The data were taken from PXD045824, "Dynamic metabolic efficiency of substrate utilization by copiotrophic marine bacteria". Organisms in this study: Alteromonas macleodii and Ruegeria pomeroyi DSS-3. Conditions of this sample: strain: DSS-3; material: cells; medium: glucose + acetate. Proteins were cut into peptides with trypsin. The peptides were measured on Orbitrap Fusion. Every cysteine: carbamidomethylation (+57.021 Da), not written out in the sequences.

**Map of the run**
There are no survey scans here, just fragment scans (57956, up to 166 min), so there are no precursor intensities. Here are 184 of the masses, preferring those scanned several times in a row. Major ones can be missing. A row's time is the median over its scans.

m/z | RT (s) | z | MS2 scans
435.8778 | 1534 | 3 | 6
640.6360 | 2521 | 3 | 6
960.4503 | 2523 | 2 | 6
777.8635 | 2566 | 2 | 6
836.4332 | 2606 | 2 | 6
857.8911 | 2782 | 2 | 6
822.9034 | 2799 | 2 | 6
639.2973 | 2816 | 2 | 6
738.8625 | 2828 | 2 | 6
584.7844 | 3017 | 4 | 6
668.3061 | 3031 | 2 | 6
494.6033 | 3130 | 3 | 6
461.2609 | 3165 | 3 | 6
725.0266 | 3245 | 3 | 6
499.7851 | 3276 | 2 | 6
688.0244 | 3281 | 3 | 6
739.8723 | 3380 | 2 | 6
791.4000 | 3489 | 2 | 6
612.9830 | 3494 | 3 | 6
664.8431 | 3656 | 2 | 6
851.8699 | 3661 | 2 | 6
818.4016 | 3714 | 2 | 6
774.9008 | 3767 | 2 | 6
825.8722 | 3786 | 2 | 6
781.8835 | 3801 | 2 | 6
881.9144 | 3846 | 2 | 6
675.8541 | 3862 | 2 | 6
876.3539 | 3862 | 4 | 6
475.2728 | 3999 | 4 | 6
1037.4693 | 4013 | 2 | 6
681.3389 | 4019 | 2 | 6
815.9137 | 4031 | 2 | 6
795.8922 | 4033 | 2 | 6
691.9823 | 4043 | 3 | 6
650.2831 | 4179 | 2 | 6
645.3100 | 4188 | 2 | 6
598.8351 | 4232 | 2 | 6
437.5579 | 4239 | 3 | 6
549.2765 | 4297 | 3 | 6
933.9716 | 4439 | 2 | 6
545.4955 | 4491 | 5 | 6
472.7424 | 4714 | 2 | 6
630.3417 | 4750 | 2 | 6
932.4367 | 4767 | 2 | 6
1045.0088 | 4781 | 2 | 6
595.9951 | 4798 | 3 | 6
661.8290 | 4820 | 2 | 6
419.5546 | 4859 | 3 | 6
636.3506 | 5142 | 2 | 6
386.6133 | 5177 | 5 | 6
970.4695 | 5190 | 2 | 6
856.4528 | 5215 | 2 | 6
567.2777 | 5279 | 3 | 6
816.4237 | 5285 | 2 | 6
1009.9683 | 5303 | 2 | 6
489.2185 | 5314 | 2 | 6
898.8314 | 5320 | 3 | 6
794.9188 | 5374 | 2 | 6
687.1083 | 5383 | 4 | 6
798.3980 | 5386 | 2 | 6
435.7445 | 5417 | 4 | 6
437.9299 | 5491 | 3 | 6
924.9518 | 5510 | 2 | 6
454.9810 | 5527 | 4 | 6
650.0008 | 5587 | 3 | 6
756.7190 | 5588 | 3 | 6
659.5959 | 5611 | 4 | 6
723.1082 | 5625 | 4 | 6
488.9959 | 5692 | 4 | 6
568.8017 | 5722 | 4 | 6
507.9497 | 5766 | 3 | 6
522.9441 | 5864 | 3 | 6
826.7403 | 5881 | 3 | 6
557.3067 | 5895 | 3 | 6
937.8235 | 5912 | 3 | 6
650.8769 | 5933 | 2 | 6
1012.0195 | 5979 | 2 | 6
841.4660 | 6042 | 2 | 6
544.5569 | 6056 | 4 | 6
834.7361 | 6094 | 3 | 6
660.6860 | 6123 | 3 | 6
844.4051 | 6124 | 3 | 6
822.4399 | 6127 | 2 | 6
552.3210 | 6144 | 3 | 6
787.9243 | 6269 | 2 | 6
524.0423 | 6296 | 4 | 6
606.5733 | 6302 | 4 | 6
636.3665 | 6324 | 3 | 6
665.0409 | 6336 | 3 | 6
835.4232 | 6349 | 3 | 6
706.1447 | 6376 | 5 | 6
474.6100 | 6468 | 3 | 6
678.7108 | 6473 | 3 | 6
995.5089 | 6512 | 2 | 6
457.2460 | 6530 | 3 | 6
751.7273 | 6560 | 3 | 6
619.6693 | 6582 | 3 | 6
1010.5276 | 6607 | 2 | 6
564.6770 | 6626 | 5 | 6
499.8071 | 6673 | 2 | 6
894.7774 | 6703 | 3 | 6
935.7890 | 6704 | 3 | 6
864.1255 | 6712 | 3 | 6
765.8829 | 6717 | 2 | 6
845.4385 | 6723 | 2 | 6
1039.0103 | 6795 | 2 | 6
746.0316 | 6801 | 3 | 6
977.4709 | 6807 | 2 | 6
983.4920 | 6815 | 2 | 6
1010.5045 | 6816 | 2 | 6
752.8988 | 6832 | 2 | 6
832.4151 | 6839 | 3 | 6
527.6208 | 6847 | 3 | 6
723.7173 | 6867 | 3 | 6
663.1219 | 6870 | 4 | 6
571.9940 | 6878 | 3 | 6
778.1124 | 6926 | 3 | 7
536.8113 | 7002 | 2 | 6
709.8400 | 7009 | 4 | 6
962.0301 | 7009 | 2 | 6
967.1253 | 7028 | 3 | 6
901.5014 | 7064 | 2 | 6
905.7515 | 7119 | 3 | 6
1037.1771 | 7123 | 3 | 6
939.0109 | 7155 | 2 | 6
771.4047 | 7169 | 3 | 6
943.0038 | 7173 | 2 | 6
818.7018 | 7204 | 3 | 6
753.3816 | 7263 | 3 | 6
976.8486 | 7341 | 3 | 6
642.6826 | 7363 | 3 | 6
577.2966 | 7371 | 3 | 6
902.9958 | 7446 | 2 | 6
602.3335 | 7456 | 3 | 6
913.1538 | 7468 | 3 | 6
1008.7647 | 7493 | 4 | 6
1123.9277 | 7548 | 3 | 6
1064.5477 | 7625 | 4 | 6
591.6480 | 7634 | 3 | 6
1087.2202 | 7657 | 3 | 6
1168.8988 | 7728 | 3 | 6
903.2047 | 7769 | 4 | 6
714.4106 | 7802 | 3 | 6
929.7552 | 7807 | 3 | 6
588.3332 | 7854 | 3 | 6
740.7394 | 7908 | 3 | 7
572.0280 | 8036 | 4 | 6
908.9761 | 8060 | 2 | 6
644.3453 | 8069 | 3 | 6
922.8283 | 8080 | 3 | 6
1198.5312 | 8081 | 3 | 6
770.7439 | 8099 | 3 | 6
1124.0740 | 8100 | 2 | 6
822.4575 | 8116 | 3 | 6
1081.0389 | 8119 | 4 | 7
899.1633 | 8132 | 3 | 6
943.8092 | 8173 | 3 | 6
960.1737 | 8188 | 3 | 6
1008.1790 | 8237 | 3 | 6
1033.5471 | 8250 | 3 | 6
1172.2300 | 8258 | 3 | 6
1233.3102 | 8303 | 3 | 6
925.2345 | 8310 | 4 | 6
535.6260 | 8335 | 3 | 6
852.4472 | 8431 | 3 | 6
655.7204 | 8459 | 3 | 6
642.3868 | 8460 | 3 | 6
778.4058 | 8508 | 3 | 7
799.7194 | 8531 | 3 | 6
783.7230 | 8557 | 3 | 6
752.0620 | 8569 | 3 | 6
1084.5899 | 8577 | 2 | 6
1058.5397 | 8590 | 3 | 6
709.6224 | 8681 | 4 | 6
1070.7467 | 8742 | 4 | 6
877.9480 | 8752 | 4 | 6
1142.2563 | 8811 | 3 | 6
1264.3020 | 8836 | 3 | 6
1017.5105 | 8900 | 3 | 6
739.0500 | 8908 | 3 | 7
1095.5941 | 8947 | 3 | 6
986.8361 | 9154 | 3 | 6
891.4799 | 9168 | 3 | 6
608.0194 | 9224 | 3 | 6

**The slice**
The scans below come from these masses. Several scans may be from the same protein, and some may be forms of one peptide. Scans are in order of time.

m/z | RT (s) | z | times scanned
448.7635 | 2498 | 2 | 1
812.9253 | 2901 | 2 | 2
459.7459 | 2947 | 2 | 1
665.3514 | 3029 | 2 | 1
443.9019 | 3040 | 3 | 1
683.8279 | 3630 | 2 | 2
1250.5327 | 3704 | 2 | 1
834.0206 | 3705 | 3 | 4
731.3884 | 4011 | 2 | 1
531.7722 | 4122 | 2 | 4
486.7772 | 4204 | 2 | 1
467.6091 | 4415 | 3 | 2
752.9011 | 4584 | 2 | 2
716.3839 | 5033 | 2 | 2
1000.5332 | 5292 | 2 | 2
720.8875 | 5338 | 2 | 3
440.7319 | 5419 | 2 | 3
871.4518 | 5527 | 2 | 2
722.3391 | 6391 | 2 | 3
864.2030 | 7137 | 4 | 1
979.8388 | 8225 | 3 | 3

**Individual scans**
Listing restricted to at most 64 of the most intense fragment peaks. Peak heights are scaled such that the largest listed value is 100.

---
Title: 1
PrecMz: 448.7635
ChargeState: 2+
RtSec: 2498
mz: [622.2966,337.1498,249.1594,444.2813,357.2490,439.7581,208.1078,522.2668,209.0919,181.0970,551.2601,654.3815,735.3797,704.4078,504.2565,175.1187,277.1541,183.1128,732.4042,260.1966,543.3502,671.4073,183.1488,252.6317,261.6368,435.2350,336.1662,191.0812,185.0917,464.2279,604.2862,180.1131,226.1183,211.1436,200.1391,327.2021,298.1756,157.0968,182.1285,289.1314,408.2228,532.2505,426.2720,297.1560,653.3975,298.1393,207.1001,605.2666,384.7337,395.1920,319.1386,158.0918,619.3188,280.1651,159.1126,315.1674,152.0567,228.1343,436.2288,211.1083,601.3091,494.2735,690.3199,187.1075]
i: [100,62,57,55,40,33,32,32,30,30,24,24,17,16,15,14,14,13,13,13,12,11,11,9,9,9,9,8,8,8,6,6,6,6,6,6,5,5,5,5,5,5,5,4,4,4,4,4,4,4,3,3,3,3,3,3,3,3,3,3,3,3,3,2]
Proposed sequence: QPQVSPLK
Reliability: 0.99
From: Glutamate synthase [NADPH] large chain (gltB, A0A850LJ66)
Explained peaks: SP-28 internal 157.0968, VS-28 internal 159.1126, PL-28 internal 183.1488, SP internal 185.0917, VS internal 187.1075, QV-28 internal 200.1391, b2-18 208.1078, b2-17 209.0919, PL internal 211.1436, b2 226.1183, QV internal 228.1343, y2 260.1966, SPL-18 internal 280.1651, QVS-18 internal 297.1560, SPL internal 298.1756, QVS internal 315.1674, y6-18^2 327.2021, b3-18 336.1662, b3-17 337.1498, y3 357.2490, y7^2 384.7337, y4-18 426.2720, b4-18 435.2350, p-18^2 439.7581, y4 444.2813, b5-18 522.2668, y5 543.3502, b6-18 619.3188, y6-18 653.3975, y6-17 654.3815, y6 671.4073, b7-18 732.4042
Looks chimeric with: YLASGTMR [z=2] - y1 175.1187, b2 277.1541, y4 464.2279, y5 551.2601, y6 622.2966, y7 735.3797

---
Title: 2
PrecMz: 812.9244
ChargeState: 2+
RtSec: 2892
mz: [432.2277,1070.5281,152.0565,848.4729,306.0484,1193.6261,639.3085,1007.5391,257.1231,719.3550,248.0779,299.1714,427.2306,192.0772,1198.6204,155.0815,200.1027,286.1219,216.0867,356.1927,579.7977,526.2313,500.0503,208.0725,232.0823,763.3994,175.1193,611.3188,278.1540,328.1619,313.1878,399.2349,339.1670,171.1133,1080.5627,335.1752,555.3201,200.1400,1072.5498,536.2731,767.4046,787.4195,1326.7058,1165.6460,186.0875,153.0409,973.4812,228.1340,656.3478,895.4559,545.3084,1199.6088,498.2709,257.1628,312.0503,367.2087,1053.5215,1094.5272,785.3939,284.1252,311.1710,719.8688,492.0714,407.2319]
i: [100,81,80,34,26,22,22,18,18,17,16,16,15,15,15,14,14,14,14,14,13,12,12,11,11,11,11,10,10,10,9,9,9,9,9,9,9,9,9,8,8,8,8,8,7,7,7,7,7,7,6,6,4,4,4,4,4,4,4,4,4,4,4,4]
Proposed sequence: VAQGAKPGEGGQLPGMK
Reliability: 0.99
From: Glutamate synthase [NADPH] large chain (gltB, A0A850LJ66)
Explained peaks: PG internal 155.0815, b2 171.1133, QG internal 186.0875, AQ internal 200.1027, AK internal 200.1400, AQG internal 257.1231, GAK internal 257.1628, y2 278.1540, PGE internal 284.1252, PGM internal 286.1219, b3 299.1714, AQGA internal 328.1619, y3 335.1752, b4-17 339.1670, b4 356.1927, a5 399.2349, b5 427.2306, y4 432.2277, y5 545.3084, b6 555.3201, y6-17 656.3478, y15-17^2 719.3550, y16^2 763.3994, y8 787.4195, b10 895.4559, y10 973.4812, y11-17 1053.5215, y11 1070.5281, b12 1080.5627, b13 1193.6261, y12 1198.6204, y14 1326.7058

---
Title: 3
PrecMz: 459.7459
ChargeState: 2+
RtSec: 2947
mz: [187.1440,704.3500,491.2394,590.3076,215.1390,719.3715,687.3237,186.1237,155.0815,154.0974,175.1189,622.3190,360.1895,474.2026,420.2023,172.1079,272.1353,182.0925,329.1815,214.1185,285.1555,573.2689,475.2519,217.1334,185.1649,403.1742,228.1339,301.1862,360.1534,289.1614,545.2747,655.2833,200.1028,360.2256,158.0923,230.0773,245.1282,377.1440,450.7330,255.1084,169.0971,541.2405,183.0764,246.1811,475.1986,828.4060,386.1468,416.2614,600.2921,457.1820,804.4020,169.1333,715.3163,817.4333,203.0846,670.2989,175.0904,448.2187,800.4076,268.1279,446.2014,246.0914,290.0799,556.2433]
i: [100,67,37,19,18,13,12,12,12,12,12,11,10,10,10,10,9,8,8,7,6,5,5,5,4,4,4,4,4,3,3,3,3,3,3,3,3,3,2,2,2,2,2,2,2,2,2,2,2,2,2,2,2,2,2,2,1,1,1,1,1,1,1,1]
Proposed sequence: TLNVAMNR
Reliability: 0.99
From: Glutamate synthase [NADPH] large chain (gltB, A0A850LJ66)
Explained peaks: y1-17 158.0923, AM-28 internal 175.0904, y1 175.1189, NV-28 internal 186.1237, a2 187.1440, AM internal 203.0846, NV internal 214.1185, b2 215.1390, LN internal 228.1339, MN internal 246.0914, y2-17 272.1353, NVA internal 285.1555, y2 289.1614, a3 301.1862, b3 329.1815, y3-17 403.1742, y3 420.2023, y4 491.2394, y5 590.3076, y6-17 687.3237, y6 704.3500, y7-17 800.4076, y7 817.4333
Looks chimeric with: QAPFDNVK [z=2] - b2 200.1028, y2 246.1811, y3 360.2256, y4 475.2519, y5 622.3190, y6 719.3715

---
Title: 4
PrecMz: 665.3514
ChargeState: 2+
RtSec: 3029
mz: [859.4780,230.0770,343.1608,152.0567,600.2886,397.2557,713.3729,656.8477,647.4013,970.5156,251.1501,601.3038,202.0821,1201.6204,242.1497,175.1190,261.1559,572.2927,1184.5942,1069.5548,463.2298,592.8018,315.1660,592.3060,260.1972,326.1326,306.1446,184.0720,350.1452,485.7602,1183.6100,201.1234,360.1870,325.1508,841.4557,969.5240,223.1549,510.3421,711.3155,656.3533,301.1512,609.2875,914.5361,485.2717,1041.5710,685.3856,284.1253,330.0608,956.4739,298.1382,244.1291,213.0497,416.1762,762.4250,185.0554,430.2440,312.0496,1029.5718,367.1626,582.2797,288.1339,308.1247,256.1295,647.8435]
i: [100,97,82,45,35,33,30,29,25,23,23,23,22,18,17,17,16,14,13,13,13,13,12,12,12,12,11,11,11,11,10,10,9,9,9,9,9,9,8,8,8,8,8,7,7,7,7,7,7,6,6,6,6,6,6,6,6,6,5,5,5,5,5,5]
Proposed sequence: NDLQPDHLHIK
Reliability: 0.99
From: Glutamate synthase [NADPH] large chain (gltB, A0A850LJ66)
Explained peaks: a2 202.0821, b2-17 213.0497, HL-28 internal 223.1549, b2 230.0770, LQ internal 242.1497, HL internal 251.1501, y2 260.1972, a3 315.1660, b3-18 325.1508, b3-17 326.1326, b3 343.1608, PDH internal 350.1452, y3 397.2557, y7^2 430.2440, PDHL internal 463.2298, y8-18^2 485.2717, y8-17^2 485.7602, y4 510.3421, PDHLH internal 600.2886, y5 647.4013, PDHLHI internal 713.3729, y6 762.4250, y7 859.4780, y8-18 969.5240, y8-17 970.5156

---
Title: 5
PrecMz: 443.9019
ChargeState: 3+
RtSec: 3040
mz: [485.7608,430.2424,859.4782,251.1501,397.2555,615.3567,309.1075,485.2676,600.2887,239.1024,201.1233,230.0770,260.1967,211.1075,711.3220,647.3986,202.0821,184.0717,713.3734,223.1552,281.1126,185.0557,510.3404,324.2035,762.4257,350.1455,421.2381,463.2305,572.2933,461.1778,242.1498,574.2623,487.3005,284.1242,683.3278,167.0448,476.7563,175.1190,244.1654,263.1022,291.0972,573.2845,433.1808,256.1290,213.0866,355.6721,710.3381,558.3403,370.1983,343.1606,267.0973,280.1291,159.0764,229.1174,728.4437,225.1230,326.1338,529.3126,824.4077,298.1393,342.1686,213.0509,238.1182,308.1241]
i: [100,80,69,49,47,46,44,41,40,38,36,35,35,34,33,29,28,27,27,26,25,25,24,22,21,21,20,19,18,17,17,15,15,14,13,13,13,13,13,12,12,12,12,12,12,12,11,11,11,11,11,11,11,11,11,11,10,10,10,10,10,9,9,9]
The same neutral mass as scan 4, at another charge and at about the same time. Shared peaks include scan 4's b3, y2, y3, y4, y5, y6, y7 and y7^2.
Proposed sequence: NDLQPDHLHIK
Reliability: 0.99
From: Glutamate synthase [NADPH] large chain (gltB, A0A850LJ66)
Explained peaks: a2 202.0821, b2-17 213.0509, b2 230.0770, y2 260.1967, y5^2 324.2035, b3-17 326.1338, b3 343.1606, PDH internal 350.1455, y3 397.2555, y7-18^2 421.2381, y7^2 430.2424, PDHL internal 463.2305, y8-18^2 485.2676, y8-17^2 485.7608, y4 510.3404, PDHLH internal 600.2887, y5 647.3986, PDHLHI internal 713.3734, y6 762.4257, y7 859.4782

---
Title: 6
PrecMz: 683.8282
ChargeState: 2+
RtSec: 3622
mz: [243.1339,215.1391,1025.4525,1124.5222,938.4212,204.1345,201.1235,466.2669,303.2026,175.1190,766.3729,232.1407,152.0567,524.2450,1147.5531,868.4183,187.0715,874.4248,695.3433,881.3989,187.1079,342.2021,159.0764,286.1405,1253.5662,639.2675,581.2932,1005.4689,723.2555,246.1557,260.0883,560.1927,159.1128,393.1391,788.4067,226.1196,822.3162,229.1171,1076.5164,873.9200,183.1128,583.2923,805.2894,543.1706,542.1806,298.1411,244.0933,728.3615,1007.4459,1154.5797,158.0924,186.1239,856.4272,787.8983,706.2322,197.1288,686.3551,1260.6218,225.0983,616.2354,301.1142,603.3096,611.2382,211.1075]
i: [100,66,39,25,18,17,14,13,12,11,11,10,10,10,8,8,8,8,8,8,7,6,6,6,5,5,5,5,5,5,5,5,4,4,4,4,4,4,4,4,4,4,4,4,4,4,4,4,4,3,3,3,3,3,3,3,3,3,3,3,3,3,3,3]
Proposed sequence: IEVSGDANDYVGK
Reliability: 0.99
From: Glutamate synthase [NADPH] large chain (gltB, A0A850LJ66)
Explained peaks: DA-28 internal 159.0764, y2-18 186.1239, DA internal 187.0715, y2-17 187.1079, EV-28 internal 201.1235, y2 204.1345, EV-18 internal 211.1075, a2 215.1391, EV internal 229.1171, b2 243.1339, GDA internal 244.0933, SGD internal 260.0883, DAN internal 301.1142, y3 303.2026, b3 342.2021, NDY internal 393.1391, y4 466.2669, y5 581.2932, y7 766.3729, y8 881.3989, y9 938.4212, y10-18 1007.4459, y10 1025.4525, y11 1124.5222, y12 1253.5662

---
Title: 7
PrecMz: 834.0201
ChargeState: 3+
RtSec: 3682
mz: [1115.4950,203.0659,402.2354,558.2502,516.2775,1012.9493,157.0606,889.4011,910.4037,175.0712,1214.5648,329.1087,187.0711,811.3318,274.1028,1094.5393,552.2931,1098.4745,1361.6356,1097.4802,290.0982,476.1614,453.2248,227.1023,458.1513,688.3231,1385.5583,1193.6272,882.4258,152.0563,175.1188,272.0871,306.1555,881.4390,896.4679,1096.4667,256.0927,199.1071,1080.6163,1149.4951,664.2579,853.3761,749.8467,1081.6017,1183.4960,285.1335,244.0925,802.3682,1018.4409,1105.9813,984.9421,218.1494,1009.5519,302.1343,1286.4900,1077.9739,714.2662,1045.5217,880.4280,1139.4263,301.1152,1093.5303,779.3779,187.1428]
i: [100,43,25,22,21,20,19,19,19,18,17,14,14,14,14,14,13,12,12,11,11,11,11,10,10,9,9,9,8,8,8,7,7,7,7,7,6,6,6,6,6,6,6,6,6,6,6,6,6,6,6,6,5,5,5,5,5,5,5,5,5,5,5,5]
Proposed sequence: SDSGEGGEDPAHFVPESNGDNPSAK
Reliability: 0.99
From: Glutamate synthase [NADPH] large chain (gltB, A0A850LJ66)
Explained peaks: a2 175.0712, GE internal 187.0711, PE-28 internal 199.1071, b2 203.0659, y2 218.1494, PE internal 227.1023, GEG internal 244.0925, SGE-18 internal 256.0927, b3-18 272.0871, SGE internal 274.1028, HF internal 285.1335, b3 290.0982, GEGG internal 301.1152, PAH internal 306.1555, b4-18 329.1087, y4 402.2354, PAHF internal 453.2248, b5-18 458.1513, b5 476.1614, y5 516.2775, PAHFV internal 552.2931, y11^2 558.2502, y7 688.3231, y14^2 749.8467, y8 802.3682, y9 889.4011, y20^2 1012.9493, y10 1018.4409, y11-18 1097.4802, y11-17 1098.4745, y22^2 1105.9813, y11 1115.4950, b12 1139.4263, y23^2 1149.4951, y12 1214.5648, b13 1286.4900, y13 1361.6356, b14 1385.5583

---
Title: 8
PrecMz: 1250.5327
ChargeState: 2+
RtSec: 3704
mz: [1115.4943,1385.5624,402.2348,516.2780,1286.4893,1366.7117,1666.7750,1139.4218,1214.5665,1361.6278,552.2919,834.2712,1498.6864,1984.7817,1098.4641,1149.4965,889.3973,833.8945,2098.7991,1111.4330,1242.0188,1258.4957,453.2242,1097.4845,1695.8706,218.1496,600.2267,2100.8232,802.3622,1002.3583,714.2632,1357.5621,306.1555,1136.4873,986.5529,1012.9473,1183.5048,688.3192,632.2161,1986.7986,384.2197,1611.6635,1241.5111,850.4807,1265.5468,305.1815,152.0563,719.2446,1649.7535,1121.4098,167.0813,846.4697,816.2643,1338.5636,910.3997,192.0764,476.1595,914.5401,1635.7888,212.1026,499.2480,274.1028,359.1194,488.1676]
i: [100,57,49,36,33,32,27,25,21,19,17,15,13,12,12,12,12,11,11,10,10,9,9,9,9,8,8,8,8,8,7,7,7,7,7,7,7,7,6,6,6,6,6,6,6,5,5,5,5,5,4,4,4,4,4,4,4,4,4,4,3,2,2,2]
Same neutral mass as scan 7, at another charge and at about the same time. The peaks in common include that scan's y7, y8, y9, y11, y12, y13, y20^2 and y23^2.
Proposed sequence: SDSGEGGEDPAHFVPESNGDNPSAK
Reliability: 0.99
From: Glutamate synthase [NADPH] large chain (gltB, A0A850LJ66)
Explained peaks: NP internal 212.1026, y2 218.1496, SGE internal 274.1028, y3 305.1815, PAH internal 306.1555, GGED internal 359.1194, y4-18 384.2197, y4 402.2348, PAHF internal 453.2242, b5 476.1595, y5-17 499.2480, y5 516.2780, PAHFV internal 552.2919, PESNGD internal 600.2267, y7 688.3192, b8 719.2446, y8 802.3622, b9-18 816.2643, y16^2 833.8945, b9 834.2712, y9 889.3973, b11 1002.3583, y20^2 1012.9473, y11-18 1097.4845, y11-17 1098.4641, a12 1111.4330, y11 1115.4943, b12-18 1121.4098, b12 1139.4218, y23^2 1149.4965, y12 1214.5665, p-18^2 1241.5111, p-17^2 1242.0188, a13 1258.4957, b13 1286.4893, a14 1357.5621, y13 1361.6278, b14 1385.5624, y14 1498.6864, b16 1611.6635, y16-17 1649.7535, y16 1666.7750, b20 1984.7817, b21 2098.7991

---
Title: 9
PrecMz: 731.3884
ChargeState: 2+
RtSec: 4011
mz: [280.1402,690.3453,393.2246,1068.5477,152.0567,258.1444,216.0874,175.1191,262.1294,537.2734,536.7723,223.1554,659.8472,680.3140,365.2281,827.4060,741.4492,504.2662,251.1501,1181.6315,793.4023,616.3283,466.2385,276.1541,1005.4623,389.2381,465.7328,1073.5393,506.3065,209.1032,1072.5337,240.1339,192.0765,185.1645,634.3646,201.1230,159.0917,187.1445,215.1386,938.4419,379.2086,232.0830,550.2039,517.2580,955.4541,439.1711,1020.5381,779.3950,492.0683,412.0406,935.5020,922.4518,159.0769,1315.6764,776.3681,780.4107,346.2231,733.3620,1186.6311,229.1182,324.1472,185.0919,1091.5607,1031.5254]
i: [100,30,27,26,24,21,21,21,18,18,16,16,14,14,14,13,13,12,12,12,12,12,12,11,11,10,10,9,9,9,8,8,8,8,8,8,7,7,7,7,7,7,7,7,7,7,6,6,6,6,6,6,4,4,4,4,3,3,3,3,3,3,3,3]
Proposed sequence: AAHILQHWDIEK via the M+1 peak
Reliability: 0.99
From: Glutamate synthase [NADPH] large chain (gltB, A0A850LJ66)
Explained peaks: immonium W 159.0917, DI-28 internal 201.1230, AH internal 209.1032, HI-28 internal 223.1554, DI internal 229.1182, HI internal 251.1501, y2-18 258.1444, b3-18 262.1294, y2 276.1541, b3 280.1402, HW internal 324.1472, a4 365.2281, LQH internal 379.2086, y3 389.2381, b4 393.2246, HWD internal 439.1711, y4 504.2662, b5 506.3065, b9^2 536.7723, b9^2 isotope 537.2734, b6 634.3646, y10^2 659.8472, y5 690.3453, y6 827.4060, y7-17 938.4419, y7 955.4541, y8 1068.5477, b9 1072.5337, b9 isotope 1073.5393, y9 1181.6315

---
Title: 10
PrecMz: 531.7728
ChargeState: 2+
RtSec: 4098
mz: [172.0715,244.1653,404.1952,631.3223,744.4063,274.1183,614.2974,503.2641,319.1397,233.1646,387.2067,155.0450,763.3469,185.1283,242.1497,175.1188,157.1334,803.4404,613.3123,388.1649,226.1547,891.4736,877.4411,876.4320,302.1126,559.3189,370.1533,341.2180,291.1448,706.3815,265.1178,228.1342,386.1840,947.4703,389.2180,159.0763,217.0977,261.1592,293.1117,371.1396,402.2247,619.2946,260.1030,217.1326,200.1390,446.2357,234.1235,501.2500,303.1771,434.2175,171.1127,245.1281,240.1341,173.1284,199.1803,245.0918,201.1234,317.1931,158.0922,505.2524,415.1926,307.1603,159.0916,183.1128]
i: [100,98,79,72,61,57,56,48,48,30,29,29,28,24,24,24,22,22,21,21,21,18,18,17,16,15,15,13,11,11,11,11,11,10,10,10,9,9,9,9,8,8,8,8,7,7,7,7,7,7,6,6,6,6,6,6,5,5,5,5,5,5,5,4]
Proposed sequence: GNFLQVCPK
Reliability: 0.99
From: Glutamate synthase [NADPH] large chain (gltB, A0A850LJ66)
Explained peaks: b2-17 155.0450, b2 172.0715, QV-28 internal 200.1390, y2-18 226.1547, QV internal 228.1342, FL-28 internal 233.1646, LQ internal 242.1497, y2 244.1653, FL internal 261.1592, a3 291.1448, b3-17 302.1126, b3 319.1397, LQV internal 341.2180, y3-18 386.1840, QVC internal 388.1649, FLQ internal 389.2180, y3 404.1952, b4-17 415.1926, LQVC internal 501.2500, y4 503.2641, y5-17 614.2974, y5 631.3223, y6 744.4063, y7 891.4736

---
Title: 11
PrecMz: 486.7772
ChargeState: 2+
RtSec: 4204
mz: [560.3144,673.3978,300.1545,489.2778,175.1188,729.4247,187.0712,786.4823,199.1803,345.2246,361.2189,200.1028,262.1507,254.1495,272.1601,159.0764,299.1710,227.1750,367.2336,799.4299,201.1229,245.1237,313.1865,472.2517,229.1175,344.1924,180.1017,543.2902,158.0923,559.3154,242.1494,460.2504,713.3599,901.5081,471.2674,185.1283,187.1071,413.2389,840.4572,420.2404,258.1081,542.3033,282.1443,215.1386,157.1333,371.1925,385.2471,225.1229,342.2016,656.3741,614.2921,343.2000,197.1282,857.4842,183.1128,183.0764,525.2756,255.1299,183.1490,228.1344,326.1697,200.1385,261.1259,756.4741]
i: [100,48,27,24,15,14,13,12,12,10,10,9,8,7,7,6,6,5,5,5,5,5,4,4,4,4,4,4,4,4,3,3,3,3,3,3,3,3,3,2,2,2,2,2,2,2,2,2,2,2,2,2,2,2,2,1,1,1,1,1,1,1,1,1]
Proposed sequence: ADLLAQVSR
Reliability: 0.99
From: Glutamate synthase [NADPH] large chain (gltB, A0A850LJ66)
Explained peaks: LA-28 internal 157.1333, y1-17 158.0923, a2 159.0764, y1 175.1188, LA internal 185.1283, b2 187.0712, VS internal 187.1071, LL-28 internal 199.1803, AQ internal 200.1028, QV-28 internal 200.1385, DL-28 internal 201.1229, LL internal 227.1750, QV internal 228.1344, DL internal 229.1175, y2-17 245.1237, y2 262.1507, a3 272.1601, b3-18 282.1443, b3 300.1545, LAQ internal 313.1865, DLL internal 342.2016, y3-17 344.1924, y3 361.2189, a4 385.2471, b4 413.2389, y4-18 471.2674, y4-17 472.2517, y4 489.2778, y5-18 542.3033, y5-17 543.2902, y5 560.3144, y6-17 656.3741, y6 673.3978, y7 786.4823, y8 901.5081
Looks chimeric with: IQGIVDGLR [z=2] - b2 242.1494, b3 299.1710, y3 345.2246, y4 460.2504, y5 559.3154, y7 729.4247, y8 857.4842

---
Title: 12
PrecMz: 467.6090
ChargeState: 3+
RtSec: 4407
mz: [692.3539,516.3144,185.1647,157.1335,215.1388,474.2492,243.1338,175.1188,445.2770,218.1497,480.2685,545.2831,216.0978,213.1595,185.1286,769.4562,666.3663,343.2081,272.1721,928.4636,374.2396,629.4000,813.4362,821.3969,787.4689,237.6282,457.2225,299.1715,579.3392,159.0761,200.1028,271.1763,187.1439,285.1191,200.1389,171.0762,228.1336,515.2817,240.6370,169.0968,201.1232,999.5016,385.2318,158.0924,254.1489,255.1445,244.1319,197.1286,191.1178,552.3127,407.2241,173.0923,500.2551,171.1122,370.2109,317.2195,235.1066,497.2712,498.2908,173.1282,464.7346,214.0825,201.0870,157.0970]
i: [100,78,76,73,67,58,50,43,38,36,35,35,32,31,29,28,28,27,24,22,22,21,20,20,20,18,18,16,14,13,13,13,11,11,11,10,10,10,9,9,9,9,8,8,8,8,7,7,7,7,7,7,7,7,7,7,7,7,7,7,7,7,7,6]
Proposed sequence: LVASSGVGTIAAGVAK
Reliability: 0.99
From: Glutamate synthase [NADPH] large chain (gltB, A0A850LJ66)
Explained peaks: a2 185.1647, AAG internal 200.1028, y2-18 200.1389, y2-17 201.1232, b2 213.1595, y2 218.1497, AGV internal 228.1336, AAGV internal 299.1715, y3 317.2195, y4 374.2396, y9-18^2 385.2318, y5 445.2770, b6-18 497.2712, b6 515.2817, y6 516.3144, y7 629.4000, y9-18 769.4562, y9 787.4689
Looks chimeric with: ALSGAADFSVHAPR [z=3] - y1 175.1188, b2 185.1286, y2 272.1721, y3 343.2081, y4 480.2685, y5 579.3392, y6 666.3663, y7 813.4362, y8 928.4636, y9 999.5016

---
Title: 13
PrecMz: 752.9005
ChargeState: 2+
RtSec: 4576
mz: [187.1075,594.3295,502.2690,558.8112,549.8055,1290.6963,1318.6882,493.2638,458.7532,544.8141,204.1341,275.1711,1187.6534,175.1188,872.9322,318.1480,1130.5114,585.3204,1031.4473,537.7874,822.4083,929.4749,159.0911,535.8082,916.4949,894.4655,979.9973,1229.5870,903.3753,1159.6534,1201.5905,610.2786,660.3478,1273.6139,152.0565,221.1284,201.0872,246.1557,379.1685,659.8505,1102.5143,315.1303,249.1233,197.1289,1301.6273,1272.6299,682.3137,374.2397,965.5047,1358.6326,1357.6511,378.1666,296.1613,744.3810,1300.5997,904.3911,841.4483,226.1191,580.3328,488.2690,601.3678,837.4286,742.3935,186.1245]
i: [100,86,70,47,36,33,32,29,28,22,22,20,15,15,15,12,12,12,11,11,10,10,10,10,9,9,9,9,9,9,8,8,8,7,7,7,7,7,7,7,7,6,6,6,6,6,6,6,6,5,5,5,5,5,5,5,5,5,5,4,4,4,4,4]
Proposed sequence: LPRPLSHDSLAMPA
Reliability: 0.70
From: Glutamate synthase [NADPH] large chain (gltB, A0A850LJ66), if the peptide is right
Explained peaks: y2 187.1075, y3 318.1480, b8^2 458.7532, b9-18^2 493.2638, y5 502.2690, b10-18^2 549.8055, b10^2 558.8112, b11-18^2 585.3204, b11^2 594.3295, b12^2 659.8505, b12^2 isotope 660.3478, p-17^2 744.3810, b8 916.4949, a11 1159.6534, b11 1187.6534, a12 1290.6963, b12 1318.6882

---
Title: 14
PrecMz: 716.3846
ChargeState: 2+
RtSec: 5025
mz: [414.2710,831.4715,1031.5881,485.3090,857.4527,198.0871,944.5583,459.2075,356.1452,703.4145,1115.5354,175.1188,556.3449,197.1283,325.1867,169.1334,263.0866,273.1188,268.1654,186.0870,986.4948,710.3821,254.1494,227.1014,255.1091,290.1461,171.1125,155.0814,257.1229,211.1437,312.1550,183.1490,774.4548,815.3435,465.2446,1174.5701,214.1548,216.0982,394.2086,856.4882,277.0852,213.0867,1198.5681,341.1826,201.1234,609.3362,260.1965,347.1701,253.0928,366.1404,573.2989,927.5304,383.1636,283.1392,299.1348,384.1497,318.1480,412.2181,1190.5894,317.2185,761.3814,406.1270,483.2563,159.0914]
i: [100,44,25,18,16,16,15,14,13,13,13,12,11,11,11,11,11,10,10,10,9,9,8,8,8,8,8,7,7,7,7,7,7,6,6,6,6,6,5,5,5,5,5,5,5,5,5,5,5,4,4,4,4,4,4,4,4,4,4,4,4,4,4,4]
Proposed sequence: GSAGQSLGAFAAPGLK
Reliability: 0.99
From: Glutamate synthase [NADPH] large chain (gltB, A0A850LJ66)
Explained peaks: PG internal 155.0814, LG internal 171.1125, GQ internal 186.0870, b3-18 198.0871, SL internal 201.1234, b3 216.0982, b4-18 255.1091, AGQ internal 257.1229, y2 260.1965, PGL internal 268.1654, b4 273.1188, y3 317.2185, GAFA internal 347.1701, b5-18 383.1636, b5-17 384.1497, y4 414.2710, y5 485.3090, y6 556.3449, y7 703.4145, y8 774.4548, y9 831.4715, y10-17 927.5304, y10 944.5583, y11 1031.5881

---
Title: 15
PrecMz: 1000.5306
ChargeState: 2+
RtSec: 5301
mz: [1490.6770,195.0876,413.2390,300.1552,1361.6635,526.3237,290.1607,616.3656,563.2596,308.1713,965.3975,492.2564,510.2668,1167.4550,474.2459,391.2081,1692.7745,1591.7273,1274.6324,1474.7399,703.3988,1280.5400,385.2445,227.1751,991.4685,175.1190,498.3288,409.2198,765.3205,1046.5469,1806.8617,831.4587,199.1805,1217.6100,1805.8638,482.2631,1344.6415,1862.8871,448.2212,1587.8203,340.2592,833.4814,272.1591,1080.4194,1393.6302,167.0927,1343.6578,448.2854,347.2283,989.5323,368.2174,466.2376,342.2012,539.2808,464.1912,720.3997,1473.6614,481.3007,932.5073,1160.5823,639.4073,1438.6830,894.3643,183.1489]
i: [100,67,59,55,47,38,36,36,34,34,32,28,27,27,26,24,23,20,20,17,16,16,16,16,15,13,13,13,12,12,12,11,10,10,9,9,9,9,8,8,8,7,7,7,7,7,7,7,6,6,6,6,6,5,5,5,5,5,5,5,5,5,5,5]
Proposed sequence: ADIILISGGNGGTGASPATSIK
Reliability: 0.90
From: Glutamate synthase [NADPH] large chain (gltB, A0A850LJ66)
Explained peaks: a3 272.1591, b3 300.1552, IIL internal 340.2592, DII internal 342.2012, y3 347.2283, a4 385.2445, b4 413.2390, a5 498.3288, b5 526.3237, y6 616.3656, b6 639.4073, y7 703.3988, y9 831.4587, y10 932.5073, y11 989.5323, y12 1046.5469, y13 1160.5823, y14 1217.6100, y15 1274.6324, y16-18 1343.6578, y16-17 1344.6415, y16 1361.6635, y17 1474.7399, y18 1587.8203
Looks chimeric with: HGLTTPLLSDAESDVCER [z=2] - y1 175.1190, b2 195.0876, b3 308.1713, b4 409.2198, y3 464.1912, b5 510.2668, y4 563.2596, b7 720.3997, y6 765.3205, b8 833.4814, y7 894.3643, y8 965.3975, y9 1080.4194, y10 1167.4550, y11 1280.5400, y12 1393.6302, y13 1490.6770, y14 1591.7273, y15 1692.7745, y16 1805.8638, y17 1862.8871

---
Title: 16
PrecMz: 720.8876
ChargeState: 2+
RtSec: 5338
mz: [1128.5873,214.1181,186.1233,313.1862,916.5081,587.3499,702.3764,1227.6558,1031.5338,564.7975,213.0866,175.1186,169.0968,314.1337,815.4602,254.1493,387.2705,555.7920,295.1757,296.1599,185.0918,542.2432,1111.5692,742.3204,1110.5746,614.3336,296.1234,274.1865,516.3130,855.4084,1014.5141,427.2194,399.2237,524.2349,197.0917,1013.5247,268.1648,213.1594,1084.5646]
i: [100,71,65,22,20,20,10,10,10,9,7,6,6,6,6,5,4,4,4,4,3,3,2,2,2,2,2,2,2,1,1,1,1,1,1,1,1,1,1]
Proposed sequence: NVVPDTLDAEIVR
Reliability: 0.99
From: Glutamate synthase [NADPH] large chain (gltB, A0A850LJ66)
Explained peaks: y1 175.1186, PD-28 internal 185.0918, a2 186.1233, b2-17 197.0917, PD internal 213.0866, IV internal 213.1594, b2 214.1181, y2 274.1865, b3-18 295.1757, PDT-18 internal 296.1234, b3-17 296.1599, b3 313.1862, PDT internal 314.1337, y3 387.2705, PDTL internal 427.2194, y4 516.3130, PDTLD internal 542.2432, y10-18^2 555.7920, y10^2 564.7975, y5 587.3499, y11^2 614.3336, y6 702.3764, y7 815.4602, y8 916.5081, y9-18 1013.5247, y9-17 1014.5141, y9 1031.5338, y10-18 1110.5746, y10-17 1111.5692, y10 1128.5873, y11 1227.6558

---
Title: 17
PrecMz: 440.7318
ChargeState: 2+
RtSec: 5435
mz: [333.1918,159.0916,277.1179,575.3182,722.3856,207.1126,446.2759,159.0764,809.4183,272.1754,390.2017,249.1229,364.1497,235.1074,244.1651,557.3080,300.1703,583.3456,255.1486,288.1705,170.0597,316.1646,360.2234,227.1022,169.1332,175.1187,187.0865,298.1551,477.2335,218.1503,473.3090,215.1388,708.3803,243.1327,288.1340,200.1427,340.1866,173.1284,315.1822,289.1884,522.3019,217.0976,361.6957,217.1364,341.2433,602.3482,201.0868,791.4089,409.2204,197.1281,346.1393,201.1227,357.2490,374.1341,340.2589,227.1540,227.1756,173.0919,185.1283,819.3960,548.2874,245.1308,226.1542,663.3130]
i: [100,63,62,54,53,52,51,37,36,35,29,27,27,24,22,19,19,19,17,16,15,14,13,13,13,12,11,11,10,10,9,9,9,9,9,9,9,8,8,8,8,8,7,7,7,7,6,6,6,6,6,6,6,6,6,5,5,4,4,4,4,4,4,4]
Proposed sequence: ASFELWK
Reliability: 0.99
From: Glutamate synthase [NADPH] large chain (gltB, A0A850LJ66)
Explained peaks: b2 159.0764, immonium W 159.0916, SF-28 internal 207.1126, EL-28 internal 215.1388, SF-18 internal 217.0976, SF internal 235.1074, EL internal 243.1327, FE-28 internal 249.1229, LW-28 internal 272.1754, FE internal 277.1179, b3-18 288.1340, LW internal 300.1703, y2-18 315.1822, y2-17 316.1646, y2 333.1918, SFE-18 internal 346.1393, y5^2 361.6957, SFE internal 364.1497, FEL internal 390.2017, y3 446.2759, SFEL internal 477.2335, y4-18 557.3080, y4 575.3182, y5 722.3856, y6-18 791.4089, y6 809.4183

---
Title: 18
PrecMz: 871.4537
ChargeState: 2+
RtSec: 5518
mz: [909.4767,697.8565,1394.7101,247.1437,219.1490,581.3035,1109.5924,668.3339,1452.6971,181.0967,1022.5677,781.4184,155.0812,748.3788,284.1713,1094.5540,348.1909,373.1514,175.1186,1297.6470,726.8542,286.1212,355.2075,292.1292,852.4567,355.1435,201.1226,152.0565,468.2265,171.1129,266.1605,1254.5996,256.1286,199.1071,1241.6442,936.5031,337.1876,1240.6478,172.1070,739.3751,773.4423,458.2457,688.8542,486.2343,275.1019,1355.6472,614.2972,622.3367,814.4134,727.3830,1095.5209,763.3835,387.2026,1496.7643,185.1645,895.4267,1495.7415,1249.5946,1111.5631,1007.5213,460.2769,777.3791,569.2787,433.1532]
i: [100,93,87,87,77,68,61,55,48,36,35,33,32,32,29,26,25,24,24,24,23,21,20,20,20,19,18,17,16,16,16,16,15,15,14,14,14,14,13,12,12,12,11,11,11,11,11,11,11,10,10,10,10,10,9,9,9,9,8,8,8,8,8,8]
Proposed sequence: FVTPGMSLGALSPEAHK
Reliability: 0.99
From: Glutamate synthase [NADPH] large chain (gltB, A0A850LJ66)
Explained peaks: PG internal 155.0812, LG internal 171.1129, TP-18 internal 181.0967, TP internal 199.1071, VT internal 201.1226, a2 219.1490, b2 247.1437, TPG internal 256.1286, y2-18 266.1605, y2 284.1713, PGM internal 286.1212, b3 348.1909, y3 355.2075, PGMS internal 373.1514, PGMSL internal 486.2343, y5 581.3035, y6 668.3339, y14-18^2 688.8542, y14^2 697.8565, y15-18^2 739.3751, y15^2 748.3788, y7 781.4184, y8 852.4567, y9 909.4767, y10 1022.5677, y11 1109.5924, y13 1297.6470, y14 1394.7101, y15 1495.7415

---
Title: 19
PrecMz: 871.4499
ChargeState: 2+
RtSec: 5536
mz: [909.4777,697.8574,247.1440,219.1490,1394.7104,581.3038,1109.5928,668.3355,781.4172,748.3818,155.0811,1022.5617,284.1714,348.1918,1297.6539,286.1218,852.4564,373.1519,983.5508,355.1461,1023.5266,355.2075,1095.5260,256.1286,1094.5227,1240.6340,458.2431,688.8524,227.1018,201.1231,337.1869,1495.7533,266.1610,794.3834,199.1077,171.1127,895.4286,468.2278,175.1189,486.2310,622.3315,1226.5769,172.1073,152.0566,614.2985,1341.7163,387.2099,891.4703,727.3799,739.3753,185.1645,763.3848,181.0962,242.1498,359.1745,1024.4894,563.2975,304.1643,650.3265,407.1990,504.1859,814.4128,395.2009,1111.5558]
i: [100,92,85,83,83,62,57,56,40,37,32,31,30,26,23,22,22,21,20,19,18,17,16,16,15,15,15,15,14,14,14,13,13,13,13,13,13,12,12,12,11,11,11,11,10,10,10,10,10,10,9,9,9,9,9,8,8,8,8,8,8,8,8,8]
Same precursor as scan 18 and at about the same time. The peaks in common include scan 18's y9, y10, y11, y13, y14, y14^2, y15 and y15^2.
Proposed sequence: FVTPGMSLGALSPEAHK
Reliability: 0.99
From: Glutamate synthase [NADPH] large chain (gltB, A0A850LJ66)
Explained peaks: PG internal 155.0811, LG internal 171.1127, TP-18 internal 181.0962, TP internal 199.1077, VT internal 201.1231, a2 219.1490, PE internal 227.1018, LGA internal 242.1498, b2 247.1440, TPG internal 256.1286, y2-18 266.1610, y2 284.1714, PGM internal 286.1218, b3 348.1918, y3 355.2075, PGMS internal 373.1519, y5-18 563.2975, y5 581.3038, y6-18 650.3265, y6 668.3355, y14-18^2 688.8524, y14^2 697.8574, y15-18^2 739.3753, y15^2 748.3818, y7 781.4172, y8 852.4564, y9-18 891.4703, y9 909.4777, y10 1022.5617, y11 1109.5928, y12 1240.6340, y13 1297.6539, y14 1394.7104, y15 1495.7533

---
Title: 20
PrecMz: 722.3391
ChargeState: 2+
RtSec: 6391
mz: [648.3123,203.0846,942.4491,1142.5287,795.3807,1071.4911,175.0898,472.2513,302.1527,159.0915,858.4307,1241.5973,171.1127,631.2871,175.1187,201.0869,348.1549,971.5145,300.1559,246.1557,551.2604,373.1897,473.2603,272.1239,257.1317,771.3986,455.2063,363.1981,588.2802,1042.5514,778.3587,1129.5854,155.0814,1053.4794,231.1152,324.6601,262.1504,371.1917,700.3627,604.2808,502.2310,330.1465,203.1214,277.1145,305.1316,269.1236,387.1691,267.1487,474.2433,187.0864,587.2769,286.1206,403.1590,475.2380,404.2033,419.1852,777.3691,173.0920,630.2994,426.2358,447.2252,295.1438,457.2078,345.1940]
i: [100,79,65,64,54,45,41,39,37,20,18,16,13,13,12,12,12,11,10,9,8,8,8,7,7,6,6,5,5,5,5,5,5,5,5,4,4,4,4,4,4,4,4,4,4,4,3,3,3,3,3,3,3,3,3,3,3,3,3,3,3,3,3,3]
Proposed sequence: AMVAEFFPGMTSR
Reliability: 0.99
From: Glutamate synthase [NADPH] large chain (gltB, A0A850LJ66)
Explained peaks: PG internal 155.0814, VA internal 171.1127, AE-28 internal 173.0920, a2 175.0898, y1 175.1187, AE internal 201.0869, b2 203.0846, MV-28 internal 203.1214, MV internal 231.1152, y2 262.1504, FF-28 internal 267.1487, PGM internal 286.1206, FF internal 295.1438, VAE internal 300.1559, b3 302.1527, y6^2 324.6601, AEF-18 internal 330.1465, a4 345.1940, AEF internal 348.1549, y3 363.1981, b4 373.1897, PGMT internal 387.1691, VAEF internal 447.2252, b5 502.2310, y5 551.2604, y6-18 630.2994, b6-18 631.2871, y6 648.3123, y7-18 777.3691, b7-18 778.3587, y7 795.3807, y8 942.4491, y9-18 1053.4794, y9 1071.4911, y10 1142.5287, y11 1241.5973

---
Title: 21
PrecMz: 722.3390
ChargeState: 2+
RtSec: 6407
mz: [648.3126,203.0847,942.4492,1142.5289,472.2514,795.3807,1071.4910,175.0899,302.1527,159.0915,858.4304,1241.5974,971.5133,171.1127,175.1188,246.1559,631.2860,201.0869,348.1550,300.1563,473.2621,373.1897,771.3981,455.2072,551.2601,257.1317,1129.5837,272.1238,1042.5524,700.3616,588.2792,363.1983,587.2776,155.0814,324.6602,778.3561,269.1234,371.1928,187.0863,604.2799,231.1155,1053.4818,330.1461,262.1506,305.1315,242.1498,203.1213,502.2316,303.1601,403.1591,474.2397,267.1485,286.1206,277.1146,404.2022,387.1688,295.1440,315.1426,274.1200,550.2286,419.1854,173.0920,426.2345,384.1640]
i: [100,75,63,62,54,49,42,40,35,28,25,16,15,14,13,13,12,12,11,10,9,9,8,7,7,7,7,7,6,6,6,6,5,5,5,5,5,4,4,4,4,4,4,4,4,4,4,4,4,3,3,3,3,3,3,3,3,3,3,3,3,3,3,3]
The same precursor as scan 20 and at about the same time. Shared peaks include that scan's y5, y6, y6^2, y7, y8, y9, y10 and y11.
Proposed sequence: AMVAEFFPGMTSR
Reliability: 0.99
From: Glutamate synthase [NADPH] large chain (gltB, A0A850LJ66)
Explained peaks: PG internal 155.0814, VA internal 171.1127, AE-28 internal 173.0920, a2 175.0899, y1 175.1188, AE internal 201.0869, b2 203.0847, MV-28 internal 203.1213, MV internal 231.1155, y2 262.1506, FF-28 internal 267.1485, PGM internal 286.1206, FF internal 295.1440, VAE internal 300.1563, b3 302.1527, y6^2 324.6602, AEF-18 internal 330.1461, AEF internal 348.1550, y3 363.1983, b4 373.1897, PGMT internal 387.1688, a5 474.2397, b5 502.2316, y5 551.2601, b6-18 631.2860, y6 648.3126, b7-18 778.3561, y7 795.3807, y8 942.4492, y9-18 1053.4818, y9 1071.4910, y10 1142.5289, y11 1241.5974

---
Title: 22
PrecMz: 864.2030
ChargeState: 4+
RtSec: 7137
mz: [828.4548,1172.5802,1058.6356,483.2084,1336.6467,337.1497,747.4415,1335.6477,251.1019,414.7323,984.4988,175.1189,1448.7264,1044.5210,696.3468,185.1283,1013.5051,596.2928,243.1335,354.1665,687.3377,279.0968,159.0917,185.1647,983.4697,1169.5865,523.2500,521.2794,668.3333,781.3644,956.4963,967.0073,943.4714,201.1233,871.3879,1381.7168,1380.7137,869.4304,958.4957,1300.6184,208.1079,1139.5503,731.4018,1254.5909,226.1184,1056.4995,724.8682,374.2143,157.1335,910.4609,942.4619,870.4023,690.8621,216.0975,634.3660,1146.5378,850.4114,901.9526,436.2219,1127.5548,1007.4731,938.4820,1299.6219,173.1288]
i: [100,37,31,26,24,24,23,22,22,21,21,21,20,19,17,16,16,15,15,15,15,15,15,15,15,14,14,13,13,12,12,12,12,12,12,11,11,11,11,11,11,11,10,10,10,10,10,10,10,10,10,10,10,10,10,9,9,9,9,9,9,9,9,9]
Proposed sequence: QPQVSPLKADENTIIGNTVLYGATDGHLFAAGR
Reliability: 0.90
From: Glutamate synthase [NADPH] large chain (gltB, A0A850LJ66)
Explained peaks: TV-28 internal 173.1288, y1 175.1189, TV internal 201.1233, b2-18 208.1079, NT internal 216.0975, b2 226.1184, b3-17 337.1497, y4 374.2143, y8^2 414.7323, b4-17 436.2219, y5 521.2794, b5-17 523.2500, y6 634.3660, y13^2 668.3333, b13-17^2 696.3468, y14^2 724.8682, y8 828.4548, y18-17^2 901.9526, y18^2 910.4609, y9 943.4714, y19-17^2 958.4957, y19^2 967.0073, y10 1044.5210, y12 1172.5802, y13 1335.6477, y13 isotope 1336.6467, y14 1448.7264

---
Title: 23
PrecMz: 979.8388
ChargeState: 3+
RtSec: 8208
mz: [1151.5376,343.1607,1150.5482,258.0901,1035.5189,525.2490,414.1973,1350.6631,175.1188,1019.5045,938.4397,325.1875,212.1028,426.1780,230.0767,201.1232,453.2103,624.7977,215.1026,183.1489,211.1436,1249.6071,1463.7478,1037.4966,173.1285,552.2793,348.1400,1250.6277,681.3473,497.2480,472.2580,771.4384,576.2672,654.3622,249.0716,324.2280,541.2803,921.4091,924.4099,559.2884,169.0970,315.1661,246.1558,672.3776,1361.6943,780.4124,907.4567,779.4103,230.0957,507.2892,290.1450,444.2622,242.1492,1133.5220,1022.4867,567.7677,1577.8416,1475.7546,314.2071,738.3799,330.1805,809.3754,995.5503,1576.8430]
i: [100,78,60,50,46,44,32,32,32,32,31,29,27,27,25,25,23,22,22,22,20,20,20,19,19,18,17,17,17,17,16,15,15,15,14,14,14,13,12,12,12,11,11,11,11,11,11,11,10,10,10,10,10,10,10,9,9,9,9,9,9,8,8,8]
Proposed sequence: GSAHLDDLDLNPLLITVDGAQNIVYDR
Reliability: 0.99
From: Glutamate synthase [NADPH] large chain (gltB, A0A850LJ66)
Explained peaks: y1 175.1188, y2 290.1450, ITV internal 314.2071, PLL internal 324.2280, LNP internal 325.1875, y3 453.2103, y4 552.2793, b11-17^2 567.7677, b11^2 576.2672, b12^2 624.7977, b13^2 681.3473, y6 779.4103, y14-17^2 780.4124, b8 809.3754, y7 907.4567, b9 924.4099, y9 1035.5189, b10 1037.4966, b11-18 1133.5220, y10 1150.5482, b11 1151.5376, y11 1249.6071, y12 1350.6631, b13 1361.6943, y13 1463.7478, y14 1576.8430, y14 isotope 1577.8416
Looks chimeric with: NDLAPCPAVPNLFSIVDD [z=2] - b2 230.0767, y2 249.0716, b3 343.1607, y3 348.1400, b4 414.1973, b9 938.4397, y9 1019.5045

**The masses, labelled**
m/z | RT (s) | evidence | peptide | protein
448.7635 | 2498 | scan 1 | QPQVSPLK | gltB
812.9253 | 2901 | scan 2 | VAQGAKPGEGGQLPGMK | gltB
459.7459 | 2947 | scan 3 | TLNVAMNR | gltB
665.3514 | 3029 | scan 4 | NDLQPDHLHIK | gltB
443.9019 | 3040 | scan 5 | NDLQPDHLHIK | gltB
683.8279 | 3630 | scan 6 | IEVSGDANDYVGK | gltB
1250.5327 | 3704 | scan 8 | SDSGEGGEDPAHFVPESNGDNPSAK | gltB
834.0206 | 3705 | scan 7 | SDSGEGGEDPAHFVPESNGDNPSAK | gltB
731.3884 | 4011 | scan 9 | AAHILQHWDIEK via the M+1 peak | gltB
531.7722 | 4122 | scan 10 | GNFLQVCPK | gltB
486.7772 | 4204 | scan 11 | ADLLAQVSR | gltB
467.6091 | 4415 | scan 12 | LVASSGVGTIAAGVAK | gltB
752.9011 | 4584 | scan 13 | LPRPLSHDSLAMPA (uncertain) | gltB, if the peptide is right
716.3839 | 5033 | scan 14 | GSAGQSLGAFAAPGLK | gltB
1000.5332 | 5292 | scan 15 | ADIILISGGNGGTGASPATSIK | gltB
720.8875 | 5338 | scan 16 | NVVPDTLDAEIVR | gltB
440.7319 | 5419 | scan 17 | ASFELWK | gltB
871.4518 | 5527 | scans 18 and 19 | FVTPGMSLGALSPEAHK | gltB
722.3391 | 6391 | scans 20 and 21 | AMVAEFFPGMTSR | gltB
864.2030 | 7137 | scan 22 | QPQVSPLKADENTIIGNTVLYGATDGHLFAAGR | gltB
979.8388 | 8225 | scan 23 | GSAHLDDLDLNPLLITVDGAQNIVYDR | gltB

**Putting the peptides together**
- Scans 1, 2, 3, 4, 5, 6, 7, 8, 9, 10, 11, 12, 14, 15, 16, 17, 18, 19, 20, 21, 22 and 23: 18 peptides of Glutamate synthase [NADPH] large chain (gltB, A0A850LJ66). These scans cover residues 762-774, 834-840, 882-906, 911-935, 961-977, 1029-1044, 1047-1068, 1194-1229, 1234-1246, 1287-1297, 1300-1328, 1339-1371 and 1470-1490 of its 1510 residues. Scan 13 may belong here too.